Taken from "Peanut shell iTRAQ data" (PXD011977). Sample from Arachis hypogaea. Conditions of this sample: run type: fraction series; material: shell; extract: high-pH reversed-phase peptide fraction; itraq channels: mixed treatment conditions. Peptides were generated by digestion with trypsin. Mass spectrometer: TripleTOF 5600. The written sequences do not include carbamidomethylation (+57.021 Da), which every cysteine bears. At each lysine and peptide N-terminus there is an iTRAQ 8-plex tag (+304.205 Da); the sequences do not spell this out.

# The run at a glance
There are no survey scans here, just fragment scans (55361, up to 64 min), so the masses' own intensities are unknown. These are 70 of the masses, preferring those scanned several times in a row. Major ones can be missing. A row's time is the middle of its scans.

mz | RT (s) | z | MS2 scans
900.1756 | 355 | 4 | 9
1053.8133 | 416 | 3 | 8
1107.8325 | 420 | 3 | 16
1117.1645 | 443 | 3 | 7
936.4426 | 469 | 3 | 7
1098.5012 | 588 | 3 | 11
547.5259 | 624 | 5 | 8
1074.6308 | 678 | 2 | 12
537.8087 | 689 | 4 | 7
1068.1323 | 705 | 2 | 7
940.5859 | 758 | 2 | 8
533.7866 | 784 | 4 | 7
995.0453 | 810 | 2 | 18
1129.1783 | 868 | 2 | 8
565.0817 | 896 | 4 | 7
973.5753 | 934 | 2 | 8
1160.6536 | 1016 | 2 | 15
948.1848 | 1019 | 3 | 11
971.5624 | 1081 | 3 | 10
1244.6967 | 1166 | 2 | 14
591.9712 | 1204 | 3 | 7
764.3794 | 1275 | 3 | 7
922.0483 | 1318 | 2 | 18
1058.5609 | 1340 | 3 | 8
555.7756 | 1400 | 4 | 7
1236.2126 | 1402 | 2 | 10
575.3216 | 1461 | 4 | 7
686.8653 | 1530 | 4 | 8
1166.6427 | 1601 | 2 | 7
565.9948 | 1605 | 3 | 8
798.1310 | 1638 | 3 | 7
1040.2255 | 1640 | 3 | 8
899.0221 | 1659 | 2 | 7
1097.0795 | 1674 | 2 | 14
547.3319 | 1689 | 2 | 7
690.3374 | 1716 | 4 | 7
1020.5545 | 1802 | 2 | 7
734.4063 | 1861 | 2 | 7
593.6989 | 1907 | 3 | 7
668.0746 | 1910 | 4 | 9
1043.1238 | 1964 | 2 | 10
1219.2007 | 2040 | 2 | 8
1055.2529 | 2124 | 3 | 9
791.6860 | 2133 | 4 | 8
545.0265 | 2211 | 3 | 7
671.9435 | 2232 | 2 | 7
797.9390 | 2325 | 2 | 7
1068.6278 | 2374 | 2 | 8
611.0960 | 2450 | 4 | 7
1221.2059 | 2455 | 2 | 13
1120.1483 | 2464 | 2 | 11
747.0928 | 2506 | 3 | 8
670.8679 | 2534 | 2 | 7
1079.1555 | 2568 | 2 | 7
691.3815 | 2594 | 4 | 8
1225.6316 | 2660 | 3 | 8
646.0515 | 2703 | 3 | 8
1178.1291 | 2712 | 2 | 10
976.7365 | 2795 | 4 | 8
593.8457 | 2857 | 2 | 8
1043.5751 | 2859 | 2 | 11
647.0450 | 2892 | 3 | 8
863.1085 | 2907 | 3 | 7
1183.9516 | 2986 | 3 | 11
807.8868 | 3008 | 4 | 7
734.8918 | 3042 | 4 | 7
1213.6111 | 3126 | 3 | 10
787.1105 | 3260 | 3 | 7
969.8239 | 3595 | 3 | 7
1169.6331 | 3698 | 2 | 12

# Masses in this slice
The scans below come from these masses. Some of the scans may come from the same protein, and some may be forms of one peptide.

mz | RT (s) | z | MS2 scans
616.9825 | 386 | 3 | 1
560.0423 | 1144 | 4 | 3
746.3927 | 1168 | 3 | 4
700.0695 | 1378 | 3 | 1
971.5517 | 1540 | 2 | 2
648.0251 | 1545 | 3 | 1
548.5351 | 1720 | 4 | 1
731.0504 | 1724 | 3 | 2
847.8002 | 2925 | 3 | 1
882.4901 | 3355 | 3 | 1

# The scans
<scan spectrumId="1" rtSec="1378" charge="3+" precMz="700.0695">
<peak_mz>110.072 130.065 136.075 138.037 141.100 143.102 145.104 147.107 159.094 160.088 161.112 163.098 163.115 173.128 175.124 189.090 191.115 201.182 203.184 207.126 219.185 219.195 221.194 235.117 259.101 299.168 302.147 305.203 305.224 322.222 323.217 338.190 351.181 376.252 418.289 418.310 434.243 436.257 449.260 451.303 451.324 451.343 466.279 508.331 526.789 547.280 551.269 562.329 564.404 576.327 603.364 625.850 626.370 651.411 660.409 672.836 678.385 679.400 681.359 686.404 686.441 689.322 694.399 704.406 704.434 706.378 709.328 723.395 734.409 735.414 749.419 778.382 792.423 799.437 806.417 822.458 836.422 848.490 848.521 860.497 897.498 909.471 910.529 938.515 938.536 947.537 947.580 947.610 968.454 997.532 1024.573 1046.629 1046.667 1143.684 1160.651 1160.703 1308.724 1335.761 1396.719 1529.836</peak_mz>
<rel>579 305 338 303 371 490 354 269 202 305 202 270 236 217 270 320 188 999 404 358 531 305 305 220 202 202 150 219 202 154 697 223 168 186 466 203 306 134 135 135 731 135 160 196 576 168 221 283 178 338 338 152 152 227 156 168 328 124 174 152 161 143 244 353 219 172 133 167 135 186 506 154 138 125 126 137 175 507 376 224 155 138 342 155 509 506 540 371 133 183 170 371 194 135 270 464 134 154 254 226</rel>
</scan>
Top hit: LGQTPHNVVVAQVLYR
Certainty: 99%
Marked peaks: y5 678.385; y6 749.419; y7 848.490; y8 947.580; y9 1046.629; y10 1160.651; b1 418.289; b3 603.364; b4 704.434; b6 938.536; b7^2+ 526.789; b8^2+ 576.327; b9^2+ 625.850; y3-NH3 434.243; b4-H2O 686.404; a6 910.529; precursor-NH3^3+ 694.399; internal-VAQ 299.168; immonium H 110.072; immonium Y 136.075

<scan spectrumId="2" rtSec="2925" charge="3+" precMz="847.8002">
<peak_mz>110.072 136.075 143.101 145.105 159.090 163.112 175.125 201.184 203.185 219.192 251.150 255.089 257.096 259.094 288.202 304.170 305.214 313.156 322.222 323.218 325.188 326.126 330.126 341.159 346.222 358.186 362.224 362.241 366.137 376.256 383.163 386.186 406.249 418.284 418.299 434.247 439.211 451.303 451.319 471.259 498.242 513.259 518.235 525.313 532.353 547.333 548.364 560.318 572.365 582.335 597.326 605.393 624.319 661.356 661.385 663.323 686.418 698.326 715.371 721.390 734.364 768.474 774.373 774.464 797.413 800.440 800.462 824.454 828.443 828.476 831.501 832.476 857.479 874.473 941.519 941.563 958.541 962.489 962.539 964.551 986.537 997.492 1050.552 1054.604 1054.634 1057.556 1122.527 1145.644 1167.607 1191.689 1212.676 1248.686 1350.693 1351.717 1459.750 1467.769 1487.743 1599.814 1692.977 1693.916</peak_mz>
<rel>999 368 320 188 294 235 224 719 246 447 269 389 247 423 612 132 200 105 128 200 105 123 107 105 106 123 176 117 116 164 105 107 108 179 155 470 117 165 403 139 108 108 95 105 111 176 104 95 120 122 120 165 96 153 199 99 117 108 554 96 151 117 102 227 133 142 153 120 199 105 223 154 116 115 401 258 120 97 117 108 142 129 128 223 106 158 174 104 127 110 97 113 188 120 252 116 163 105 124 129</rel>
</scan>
Top hit: EIGGLGMLSMGHILIPQSDLR
Certainty: 99%
Marked peaks: y2 288.202; y6 715.371; y6^2+ 358.186; y7 828.443; y9 1054.634; y10 1191.689; y11 1248.686; b1 434.247; b2 547.333; b4 661.385; b5 774.464; b6 831.501; b7 962.539; b11 1350.693; b12 1487.743; b14^2+ 857.479; internal-MGH 326.126; internal-MGHI 439.211; immonium H 110.072; tag ion 305.214

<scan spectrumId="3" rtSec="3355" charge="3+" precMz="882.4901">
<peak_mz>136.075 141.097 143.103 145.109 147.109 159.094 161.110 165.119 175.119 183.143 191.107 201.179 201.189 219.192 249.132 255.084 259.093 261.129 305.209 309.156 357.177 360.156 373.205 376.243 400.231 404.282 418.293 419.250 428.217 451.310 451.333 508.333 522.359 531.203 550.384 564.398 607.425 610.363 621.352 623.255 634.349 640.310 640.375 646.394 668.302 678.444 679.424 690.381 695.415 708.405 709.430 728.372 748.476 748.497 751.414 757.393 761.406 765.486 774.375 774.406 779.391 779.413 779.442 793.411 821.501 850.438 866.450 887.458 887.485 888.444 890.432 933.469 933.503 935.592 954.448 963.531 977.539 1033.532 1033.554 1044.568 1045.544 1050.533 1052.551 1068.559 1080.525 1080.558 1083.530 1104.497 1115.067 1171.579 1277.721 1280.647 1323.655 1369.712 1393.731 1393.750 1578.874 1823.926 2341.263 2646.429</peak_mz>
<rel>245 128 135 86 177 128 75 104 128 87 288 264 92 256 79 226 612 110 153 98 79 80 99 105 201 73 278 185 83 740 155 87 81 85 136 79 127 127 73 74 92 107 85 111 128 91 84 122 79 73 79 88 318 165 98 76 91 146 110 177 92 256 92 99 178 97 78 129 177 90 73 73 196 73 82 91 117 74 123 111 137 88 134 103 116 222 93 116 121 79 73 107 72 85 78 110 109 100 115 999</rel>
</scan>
Top hit: NMATAGLSFTLLGDALSAGVK
Certainty: 90%
Marked peaks: y1 451.310; y2 550.384; y4 678.444; y5 765.486; b1 419.250; b5 793.411; b6 850.438; b7 963.531; y13-NH3 1578.874; b8-NH3 1033.532; b10-H2O 1280.647; b11-H2O 1393.750; tag ion 305.209

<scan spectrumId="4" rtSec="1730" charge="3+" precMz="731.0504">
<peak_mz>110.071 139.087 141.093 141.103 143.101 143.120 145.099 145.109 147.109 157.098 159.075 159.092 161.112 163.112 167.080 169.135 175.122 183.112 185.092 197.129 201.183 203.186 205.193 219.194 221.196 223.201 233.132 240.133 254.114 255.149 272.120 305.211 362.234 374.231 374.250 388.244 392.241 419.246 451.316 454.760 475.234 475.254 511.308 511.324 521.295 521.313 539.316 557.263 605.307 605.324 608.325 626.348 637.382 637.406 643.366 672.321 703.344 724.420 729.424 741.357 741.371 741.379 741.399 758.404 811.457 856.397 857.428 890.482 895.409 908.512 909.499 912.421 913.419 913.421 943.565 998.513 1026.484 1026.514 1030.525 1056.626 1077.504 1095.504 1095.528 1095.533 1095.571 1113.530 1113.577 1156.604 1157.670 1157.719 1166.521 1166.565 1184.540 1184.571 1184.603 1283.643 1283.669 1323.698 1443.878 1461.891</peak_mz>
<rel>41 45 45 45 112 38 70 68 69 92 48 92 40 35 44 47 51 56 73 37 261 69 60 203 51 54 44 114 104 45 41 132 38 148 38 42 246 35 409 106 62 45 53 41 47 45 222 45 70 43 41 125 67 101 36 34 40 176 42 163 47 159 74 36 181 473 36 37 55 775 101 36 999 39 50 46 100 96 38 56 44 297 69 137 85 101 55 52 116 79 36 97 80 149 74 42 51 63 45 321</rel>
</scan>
Top hit: SFSDDGLSAVPSSWK
Certainty: 99%
Marked peaks: y1 451.316; y2 637.406; y3 724.420; y4 811.457; y5 908.512; y5^2+ 454.760; b1 392.241; b2 539.316; b3 626.348; b4 741.371; b5 856.397; b6 913.421; b7 1026.514; b8 1113.530; b9 1184.571; b10 1283.643; b2-H2O 521.295; b3-H2O 608.325; b6-H2O 895.409; b8-H2O 1095.528; b9-H2O 1166.565; a2 511.324; a7 998.513; immonium W 159.092; tag ion 305.211

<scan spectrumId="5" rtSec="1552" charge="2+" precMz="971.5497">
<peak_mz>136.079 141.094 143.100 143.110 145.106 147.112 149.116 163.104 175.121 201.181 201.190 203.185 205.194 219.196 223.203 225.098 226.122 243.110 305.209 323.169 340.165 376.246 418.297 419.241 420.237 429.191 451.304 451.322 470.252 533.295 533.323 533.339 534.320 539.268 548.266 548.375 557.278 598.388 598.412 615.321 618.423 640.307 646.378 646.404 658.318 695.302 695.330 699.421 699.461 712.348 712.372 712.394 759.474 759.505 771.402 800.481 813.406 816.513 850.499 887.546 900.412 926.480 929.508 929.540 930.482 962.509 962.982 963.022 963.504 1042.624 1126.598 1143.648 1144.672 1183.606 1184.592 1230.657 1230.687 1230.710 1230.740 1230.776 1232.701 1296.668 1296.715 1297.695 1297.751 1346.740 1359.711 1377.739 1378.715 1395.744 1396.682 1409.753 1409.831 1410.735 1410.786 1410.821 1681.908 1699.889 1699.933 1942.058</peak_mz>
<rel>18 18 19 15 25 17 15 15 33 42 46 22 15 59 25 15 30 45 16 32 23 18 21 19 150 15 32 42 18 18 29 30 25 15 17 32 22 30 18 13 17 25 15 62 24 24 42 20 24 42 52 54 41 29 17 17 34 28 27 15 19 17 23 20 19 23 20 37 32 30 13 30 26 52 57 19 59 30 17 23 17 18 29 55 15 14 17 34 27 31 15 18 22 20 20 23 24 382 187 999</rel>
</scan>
Top hit: DIILGAEITPPSQQR
Certainty: 90%
Marked peaks: y1 175.121; y5 615.321; y6 712.372; y7 813.406; y10 1126.598; y11 1183.606; y12 1296.668; y13 1409.753; b1 420.237; b2 533.323; b3 646.404; b4 759.505; b5 816.513; b6 887.546; b9 1230.710; a3 618.423; precursor-NH3^2+ 963.022

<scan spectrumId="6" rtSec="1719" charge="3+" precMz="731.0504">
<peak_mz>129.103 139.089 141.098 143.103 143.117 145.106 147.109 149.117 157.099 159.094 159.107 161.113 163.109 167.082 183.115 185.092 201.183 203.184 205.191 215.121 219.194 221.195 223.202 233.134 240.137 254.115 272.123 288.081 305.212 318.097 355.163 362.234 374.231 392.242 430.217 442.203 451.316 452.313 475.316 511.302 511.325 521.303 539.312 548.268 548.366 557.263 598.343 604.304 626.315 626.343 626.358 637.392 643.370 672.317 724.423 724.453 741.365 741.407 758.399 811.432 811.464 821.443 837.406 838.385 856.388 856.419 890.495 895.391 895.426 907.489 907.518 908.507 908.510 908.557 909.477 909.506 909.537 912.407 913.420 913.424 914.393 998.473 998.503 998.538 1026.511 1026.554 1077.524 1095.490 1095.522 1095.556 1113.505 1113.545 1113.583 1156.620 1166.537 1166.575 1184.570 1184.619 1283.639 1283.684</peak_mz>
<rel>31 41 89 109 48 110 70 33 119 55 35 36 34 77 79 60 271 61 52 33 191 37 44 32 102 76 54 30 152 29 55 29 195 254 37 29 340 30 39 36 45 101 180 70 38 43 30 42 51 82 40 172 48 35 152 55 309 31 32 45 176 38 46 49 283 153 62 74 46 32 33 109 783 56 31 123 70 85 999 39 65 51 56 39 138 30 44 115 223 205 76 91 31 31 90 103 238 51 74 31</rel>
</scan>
Same precursor as scan 4 and at about the same time. The peaks in common include scan 4's b8, b9, b10, y1, y2, y3, y4 and y5.
Top hit: SFSDDGLSAVPSSWK
Certainty: 99%
Marked peaks: y1 451.316; y2 637.392; y3 724.423; y4 811.464; y5 908.510; b1 392.242; b2 539.312; b3 626.343; b4 741.365; b5 856.388; b6 913.420; b7 1026.511; b8 1113.545; b9 1184.570; b10 1283.639; y5-H2O 890.495; b2-H2O 521.303; b5-H2O 838.385; b8-H2O 1095.522; b9-H2O 1166.575; a2 511.325; a3 598.343; a7 998.503; internal-PS-H2O 167.082; internal-PS 185.092; internal-PSS 272.123; internal-DDG 288.081; immonium W 159.094; tag ion 305.212; y5 M+1 909.506

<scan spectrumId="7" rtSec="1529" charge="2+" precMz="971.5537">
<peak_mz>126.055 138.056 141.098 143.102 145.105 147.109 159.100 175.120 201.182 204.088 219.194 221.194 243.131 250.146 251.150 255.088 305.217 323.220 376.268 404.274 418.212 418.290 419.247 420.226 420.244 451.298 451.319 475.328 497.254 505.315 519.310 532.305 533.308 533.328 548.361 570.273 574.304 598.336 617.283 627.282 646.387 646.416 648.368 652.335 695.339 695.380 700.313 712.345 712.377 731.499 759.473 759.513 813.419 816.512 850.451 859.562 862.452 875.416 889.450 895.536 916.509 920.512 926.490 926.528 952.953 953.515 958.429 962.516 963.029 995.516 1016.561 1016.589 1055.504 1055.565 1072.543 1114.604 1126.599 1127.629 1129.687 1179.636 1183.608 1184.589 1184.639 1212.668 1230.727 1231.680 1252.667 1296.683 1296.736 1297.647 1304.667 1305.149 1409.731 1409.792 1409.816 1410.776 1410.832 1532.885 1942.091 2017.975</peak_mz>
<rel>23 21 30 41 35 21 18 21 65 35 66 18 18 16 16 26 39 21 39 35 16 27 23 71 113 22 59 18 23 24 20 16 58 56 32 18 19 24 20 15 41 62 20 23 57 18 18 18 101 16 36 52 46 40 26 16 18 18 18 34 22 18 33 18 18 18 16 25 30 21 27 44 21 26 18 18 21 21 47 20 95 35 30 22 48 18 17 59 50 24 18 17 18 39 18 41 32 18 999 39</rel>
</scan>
The same precursor as scan 5 and at about the same time. Shared peaks include scan 5's b5, b9, y1, y6, y7, y10, y11 and y12.
Top hit: DIILGAEITPPSQQR
Certainty: 99%
Marked peaks: y1 175.120; y6 712.377; y7 813.419; y8 926.490; y9 1055.565; y10 1126.599; y11 1183.608; y12 1296.683; y13 1409.792; b1 420.244; b2 533.328; b3 646.416; b5 816.512; b7 1016.589; b8 1129.687; b9 1230.727; y6-NH3 695.339; precursor-NH3^2+ 963.029; precursor 1942.091

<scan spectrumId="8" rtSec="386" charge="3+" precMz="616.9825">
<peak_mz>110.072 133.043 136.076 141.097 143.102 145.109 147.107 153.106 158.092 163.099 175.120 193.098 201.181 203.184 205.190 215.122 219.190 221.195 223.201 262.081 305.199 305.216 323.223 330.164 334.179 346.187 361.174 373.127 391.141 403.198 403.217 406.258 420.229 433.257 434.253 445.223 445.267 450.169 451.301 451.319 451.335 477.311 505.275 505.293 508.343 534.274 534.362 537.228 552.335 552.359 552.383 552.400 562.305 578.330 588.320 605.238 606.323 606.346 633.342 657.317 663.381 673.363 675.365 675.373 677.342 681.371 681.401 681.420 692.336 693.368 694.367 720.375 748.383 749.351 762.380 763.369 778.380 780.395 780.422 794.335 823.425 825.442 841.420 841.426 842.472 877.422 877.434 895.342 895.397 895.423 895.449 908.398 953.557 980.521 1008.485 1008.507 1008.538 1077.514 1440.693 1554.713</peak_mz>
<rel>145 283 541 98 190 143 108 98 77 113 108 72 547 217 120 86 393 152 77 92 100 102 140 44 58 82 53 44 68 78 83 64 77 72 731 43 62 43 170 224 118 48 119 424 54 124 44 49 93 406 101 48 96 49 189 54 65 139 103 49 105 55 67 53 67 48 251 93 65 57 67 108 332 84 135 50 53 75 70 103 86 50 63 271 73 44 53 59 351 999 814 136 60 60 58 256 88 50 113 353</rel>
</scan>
Top hit: EATSSDICETK
Certainty: 99%
Marked peaks: y1 451.319; y2 552.359; y3 681.401; y4 841.426; b1 434.253; b2 505.293; b3 606.346; b4 693.368; b5 780.395; b6 895.423; b7 1008.507; y2-H2O 534.362; y3-H2O 663.381; y4-H2O 823.425; b3-H2O 588.320; b4-H2O 675.365; b5-H2O 762.380; b6-H2O 877.422; a1 406.258; a3 578.330; internal-TSSD 391.141; immonium C(cam) 133.043

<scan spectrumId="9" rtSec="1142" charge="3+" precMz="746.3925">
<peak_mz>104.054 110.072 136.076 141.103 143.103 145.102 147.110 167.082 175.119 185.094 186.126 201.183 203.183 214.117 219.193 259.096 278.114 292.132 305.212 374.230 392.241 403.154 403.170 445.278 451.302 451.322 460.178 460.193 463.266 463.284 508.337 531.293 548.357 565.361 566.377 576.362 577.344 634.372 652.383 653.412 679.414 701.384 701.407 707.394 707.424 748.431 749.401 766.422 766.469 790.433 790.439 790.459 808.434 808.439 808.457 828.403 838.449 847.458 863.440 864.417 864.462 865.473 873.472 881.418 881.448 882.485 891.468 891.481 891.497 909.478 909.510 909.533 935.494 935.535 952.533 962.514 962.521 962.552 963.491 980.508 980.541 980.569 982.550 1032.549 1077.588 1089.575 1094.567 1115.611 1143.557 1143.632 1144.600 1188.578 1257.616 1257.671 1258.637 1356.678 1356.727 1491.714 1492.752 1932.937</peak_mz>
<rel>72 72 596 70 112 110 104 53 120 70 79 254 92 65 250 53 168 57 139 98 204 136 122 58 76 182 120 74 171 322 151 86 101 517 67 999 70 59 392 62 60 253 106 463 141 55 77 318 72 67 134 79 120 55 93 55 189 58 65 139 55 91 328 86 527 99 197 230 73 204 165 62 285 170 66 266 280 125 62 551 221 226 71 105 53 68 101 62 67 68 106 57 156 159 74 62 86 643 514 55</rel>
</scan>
Top hit: SALMTTAYNVDNSGGK
Certainty: 99%
Marked peaks: y1 451.322; y2 508.337; y3 565.361; y4 652.383; y5 766.422; y6 881.448; y8 1094.567; y9 1257.616; b1 392.241; b2 463.284; b3 576.362; b4 707.394; b5 808.457; b6 909.510; b7 980.541; b10 1356.727; y4-H2O 634.372; y5-H2O 748.431; y5-NH3 749.401; y6-H2O 863.440; y6-NH3 864.417; y7-H2O 962.514; y7-NH3 963.491; b2-H2O 445.278; b5-H2O 790.439; b6-H2O 891.497; b7-H2O 962.521; a7 952.533; immonium M 104.054; immonium Y 136.076; tag ion 305.212

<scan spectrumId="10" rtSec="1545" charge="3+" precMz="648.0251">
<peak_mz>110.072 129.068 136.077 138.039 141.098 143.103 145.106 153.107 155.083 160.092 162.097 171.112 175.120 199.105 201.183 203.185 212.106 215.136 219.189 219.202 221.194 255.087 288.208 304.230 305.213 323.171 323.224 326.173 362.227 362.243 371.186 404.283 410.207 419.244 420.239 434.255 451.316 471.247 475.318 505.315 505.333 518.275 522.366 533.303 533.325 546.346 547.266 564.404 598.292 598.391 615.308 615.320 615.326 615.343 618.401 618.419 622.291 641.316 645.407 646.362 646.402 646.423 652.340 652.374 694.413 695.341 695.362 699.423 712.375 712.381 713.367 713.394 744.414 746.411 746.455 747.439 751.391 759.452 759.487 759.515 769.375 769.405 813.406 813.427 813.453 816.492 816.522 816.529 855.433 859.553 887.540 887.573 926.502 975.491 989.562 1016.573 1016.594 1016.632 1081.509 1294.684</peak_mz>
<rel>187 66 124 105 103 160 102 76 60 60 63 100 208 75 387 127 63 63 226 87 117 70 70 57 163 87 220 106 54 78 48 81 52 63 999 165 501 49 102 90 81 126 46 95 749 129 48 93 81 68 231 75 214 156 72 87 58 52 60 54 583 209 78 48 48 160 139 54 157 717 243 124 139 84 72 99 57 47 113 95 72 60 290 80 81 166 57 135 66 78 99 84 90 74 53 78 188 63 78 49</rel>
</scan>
The same neutral mass as scan 5, in a different charge state and at about the same time. Shared peaks include that scan's b1, b2, b3, b5, b6, y1, y5 and y6.
Top hit: DIILGAEITPPSQQR
Certainty: 99%
Marked peaks: y1 175.120; y4 518.275; y5 615.320; y6 712.375; y7 813.427; y8 926.502; b1 420.239; b2 533.325; b3 646.402; b4 759.487; b5 816.522; b6 887.540; b7 1016.594; y5-NH3 598.292; y6-NH3 695.341; a2 505.333; a3 618.419; a6 859.553; internal-PPSQ 410.207; tag ion 305.213

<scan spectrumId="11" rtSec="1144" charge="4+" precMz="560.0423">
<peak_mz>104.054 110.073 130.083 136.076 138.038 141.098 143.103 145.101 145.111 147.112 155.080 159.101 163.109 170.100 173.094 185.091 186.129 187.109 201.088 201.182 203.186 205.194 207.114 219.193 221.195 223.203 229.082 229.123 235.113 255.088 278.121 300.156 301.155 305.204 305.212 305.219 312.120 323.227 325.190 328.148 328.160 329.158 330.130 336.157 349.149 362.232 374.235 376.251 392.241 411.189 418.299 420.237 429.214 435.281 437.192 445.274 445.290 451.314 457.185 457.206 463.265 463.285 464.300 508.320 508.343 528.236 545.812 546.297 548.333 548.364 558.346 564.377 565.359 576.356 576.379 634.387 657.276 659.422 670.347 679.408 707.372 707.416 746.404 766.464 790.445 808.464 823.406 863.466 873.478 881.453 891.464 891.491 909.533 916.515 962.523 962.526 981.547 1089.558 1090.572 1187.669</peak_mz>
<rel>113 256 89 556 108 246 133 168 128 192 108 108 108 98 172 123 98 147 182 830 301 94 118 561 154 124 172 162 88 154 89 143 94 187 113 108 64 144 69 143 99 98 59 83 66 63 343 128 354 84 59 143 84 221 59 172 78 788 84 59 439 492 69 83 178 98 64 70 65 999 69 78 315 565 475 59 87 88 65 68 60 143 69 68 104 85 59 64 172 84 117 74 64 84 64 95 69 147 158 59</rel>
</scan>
Same neutral mass as scan 9, at another charge and at about the same time. Recurring here: scan 9's b1, b2, b3, b5, y1, y2, y3 and y6.
Top hit: SALMTTAYNVDNSGGK
Certainty: 99%
Marked peaks: y1 451.314; y2 508.343; y3 565.359; y6 881.453; b1 392.241; b2 463.285; b3 576.356; b4 707.416; b5 808.464; y3-NH3 548.333; y4-H2O 634.387; y6-H2O 863.466; y7-H2O 962.523; b2-H2O 445.274; b3-H2O 558.346; b5-H2O 790.445; b6-H2O 891.491; b7-H2O 962.526; a2 435.281; a3 548.364; a4 679.408; internal-AYN 349.149; immonium M 104.054; immonium Y 136.076; tag ion 305.212

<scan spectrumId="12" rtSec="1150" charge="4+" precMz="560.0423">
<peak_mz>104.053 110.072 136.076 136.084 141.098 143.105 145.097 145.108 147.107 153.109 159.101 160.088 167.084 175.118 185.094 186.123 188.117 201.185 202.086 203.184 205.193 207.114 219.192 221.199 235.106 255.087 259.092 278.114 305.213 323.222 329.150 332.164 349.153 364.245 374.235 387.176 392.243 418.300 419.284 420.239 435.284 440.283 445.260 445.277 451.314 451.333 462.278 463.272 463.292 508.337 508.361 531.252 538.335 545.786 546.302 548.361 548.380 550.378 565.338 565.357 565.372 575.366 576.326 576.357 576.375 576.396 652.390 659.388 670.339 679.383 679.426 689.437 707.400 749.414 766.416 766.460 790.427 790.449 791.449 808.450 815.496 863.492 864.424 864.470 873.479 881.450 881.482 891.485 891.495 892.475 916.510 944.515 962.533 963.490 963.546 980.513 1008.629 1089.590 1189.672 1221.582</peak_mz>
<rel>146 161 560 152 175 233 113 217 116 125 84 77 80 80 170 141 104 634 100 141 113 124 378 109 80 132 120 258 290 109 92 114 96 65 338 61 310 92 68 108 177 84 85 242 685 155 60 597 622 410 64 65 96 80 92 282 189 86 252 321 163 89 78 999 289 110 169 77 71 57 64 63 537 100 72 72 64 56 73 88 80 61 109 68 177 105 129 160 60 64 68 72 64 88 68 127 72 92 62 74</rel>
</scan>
The same precursor as scan 11 and at about the same time. Shared peaks include scan 11's b1, b3, b4, b5, y1, y2, y3 and y6.
Top hit: SALMTTAYNVDNSGGK
Certainty: 99%
Marked peaks: y1 451.314; y2 508.337; y3 565.357; y4 652.390; y6 881.450; y7 980.513; b1 392.243; b2 463.272; b3 576.357; b4 707.400; b5 808.450; y5-NH3 749.414; y6-NH3 864.424; y7-NH3 963.490; b5-H2O 790.449; b6-H2O 891.495; b7-H2O 962.533; a1 364.245; a2 435.284; a3 548.361; immonium M 104.053; immonium Y 136.076; tag ion 305.213

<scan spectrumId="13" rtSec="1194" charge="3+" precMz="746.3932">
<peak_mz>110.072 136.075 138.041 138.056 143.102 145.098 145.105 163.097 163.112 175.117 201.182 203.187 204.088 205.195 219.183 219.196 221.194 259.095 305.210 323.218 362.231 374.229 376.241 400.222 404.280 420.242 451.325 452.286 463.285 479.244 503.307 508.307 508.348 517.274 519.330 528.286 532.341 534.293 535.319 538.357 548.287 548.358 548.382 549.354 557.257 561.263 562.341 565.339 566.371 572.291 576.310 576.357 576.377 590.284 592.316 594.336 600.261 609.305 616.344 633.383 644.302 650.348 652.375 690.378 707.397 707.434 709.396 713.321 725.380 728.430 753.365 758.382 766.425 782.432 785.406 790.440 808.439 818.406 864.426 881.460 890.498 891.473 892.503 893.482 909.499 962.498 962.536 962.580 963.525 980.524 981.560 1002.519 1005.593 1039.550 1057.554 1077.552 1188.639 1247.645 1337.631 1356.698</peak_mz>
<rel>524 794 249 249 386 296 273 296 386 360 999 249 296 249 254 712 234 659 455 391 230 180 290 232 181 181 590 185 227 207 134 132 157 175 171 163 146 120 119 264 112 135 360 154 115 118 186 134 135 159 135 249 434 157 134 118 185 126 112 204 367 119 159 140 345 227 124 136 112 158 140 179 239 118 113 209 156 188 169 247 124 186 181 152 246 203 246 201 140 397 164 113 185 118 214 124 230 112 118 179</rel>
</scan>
Same precursor as scan 9. The peaks in common include scan 9's b6, b7, b10, y1, y2, y4, y5 and y6.
Top hit: SALMTTAYNVDNSGGK
Certainty: 99%
Marked peaks: y1 451.325; y2 508.348; y4 652.375; y5 766.425; y6 881.460; b2 463.285; b3 576.357; b4 707.397; b5 808.439; b6 909.499; b7 980.524; b10 1356.698; y6-NH3 864.426; y7-H2O 962.498; y8-NH3 1077.552; b5-H2O 790.440; b6-H2O 891.473; b7-H2O 962.536; a3 548.358; immonium Y 136.075; tag ion 305.210

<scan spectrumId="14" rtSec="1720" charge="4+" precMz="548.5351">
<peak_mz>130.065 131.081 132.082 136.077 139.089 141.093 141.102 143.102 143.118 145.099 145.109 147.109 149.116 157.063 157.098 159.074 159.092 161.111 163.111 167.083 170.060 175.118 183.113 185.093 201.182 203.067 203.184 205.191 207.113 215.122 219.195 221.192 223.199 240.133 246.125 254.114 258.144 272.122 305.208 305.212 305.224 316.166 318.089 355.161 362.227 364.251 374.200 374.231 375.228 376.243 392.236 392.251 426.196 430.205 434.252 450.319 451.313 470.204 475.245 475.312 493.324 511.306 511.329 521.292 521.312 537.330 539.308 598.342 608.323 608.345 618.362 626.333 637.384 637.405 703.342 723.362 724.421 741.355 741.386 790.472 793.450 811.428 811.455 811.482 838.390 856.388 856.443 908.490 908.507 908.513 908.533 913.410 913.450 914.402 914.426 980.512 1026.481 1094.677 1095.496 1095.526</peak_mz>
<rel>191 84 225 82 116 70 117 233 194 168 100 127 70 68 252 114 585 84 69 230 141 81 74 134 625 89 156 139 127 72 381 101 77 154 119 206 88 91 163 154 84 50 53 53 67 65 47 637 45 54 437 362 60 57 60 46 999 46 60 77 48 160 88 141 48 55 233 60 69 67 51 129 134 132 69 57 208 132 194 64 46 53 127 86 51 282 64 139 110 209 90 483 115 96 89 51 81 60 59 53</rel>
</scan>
The same neutral mass as scan 4, in a different charge state and at about the same time. Shared peaks include that scan's b4, b5, b6, y1, y2, y3, y4 and y5.
Top hit: SFSDDGLSAVPSSWK
Certainty: 99%
Marked peaks: y1 451.313; y2 637.405; y3 724.421; y4 811.455; y5 908.513; b1 392.251; b2 539.308; b3 626.333; b4 741.355; b5 856.388; b6 913.410; b7 1026.481; y4-H2O 793.450; b2-H2O 521.292; b3-H2O 608.323; b4-H2O 723.362; b5-H2O 838.390; b8-H2O 1095.526; a1 364.251; a2 511.306; a3 598.342; internal-GLS-H2O 240.133; internal-GLS 258.144; internal-PSS 272.122; internal-SDD 318.089; immonium W 159.092; tag ion 305.208

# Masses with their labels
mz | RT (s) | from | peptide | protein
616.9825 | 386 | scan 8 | EATSSDICETK | Subtilisin-like protease SBT1.4 (A0A445BMB0)
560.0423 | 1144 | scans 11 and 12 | SALMTTAYNVDNSGGK | Subtilisin-like protease SBT1.4 (A0A445BMB0)
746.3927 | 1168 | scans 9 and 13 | SALMTTAYNVDNSGGK | Subtilisin-like protease SBT1.4 (A0A445BMB0)
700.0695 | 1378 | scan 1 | LGQTPHNVVVAQVLYR | AIG1-type G domain-containing protein (A0A445AGV1)
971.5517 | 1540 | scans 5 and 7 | DIILGAEITPPSQQR | MPN domain-containing protein (A0A445CIN5)
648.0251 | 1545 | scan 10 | DIILGAEITPPSQQR | MPN domain-containing protein (A0A445CIN5)
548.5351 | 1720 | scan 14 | SFSDDGLSAVPSSWK | Subtilisin-like protease SBT1.4 (A0A445BMB0)
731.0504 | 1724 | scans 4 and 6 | SFSDDGLSAVPSSWK | Subtilisin-like protease SBT1.4 (A0A445BMB0)
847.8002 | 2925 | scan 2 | EIGGLGMLSMGHILIPQSDLR | MPN domain-containing protein (A0A445CIN5)
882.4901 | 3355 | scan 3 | NMATAGLSFTLLGDALSAGVK | AIG1-type G domain-containing protein (A0A445AGV1)

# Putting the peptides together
- Scans 1 and 3: 2 peptides of AIG1-type G domain-containing protein (Ahy_B02g059432, A0A445AGV1). These scans cover residues 504-519 and 1044-1064 of its 1192 residues.
- Scans 2, 5, 7 and 10: 2 peptides of MPN domain-containing protein (Ahy_A07g037399, A0A445CIN5). These scans cover residues 1339-1359 and 2019-2033 of its 2346 residues.
- Scans 4, 6, 8, 9, 11, 12, 13 and 14: 3 peptides of Subtilisin-like protease SBT1.4 (Ahy_A09g045403, A0A445BMB0). These scans cover residues 158-172, 579-594 and 653-663 of its 783 residues.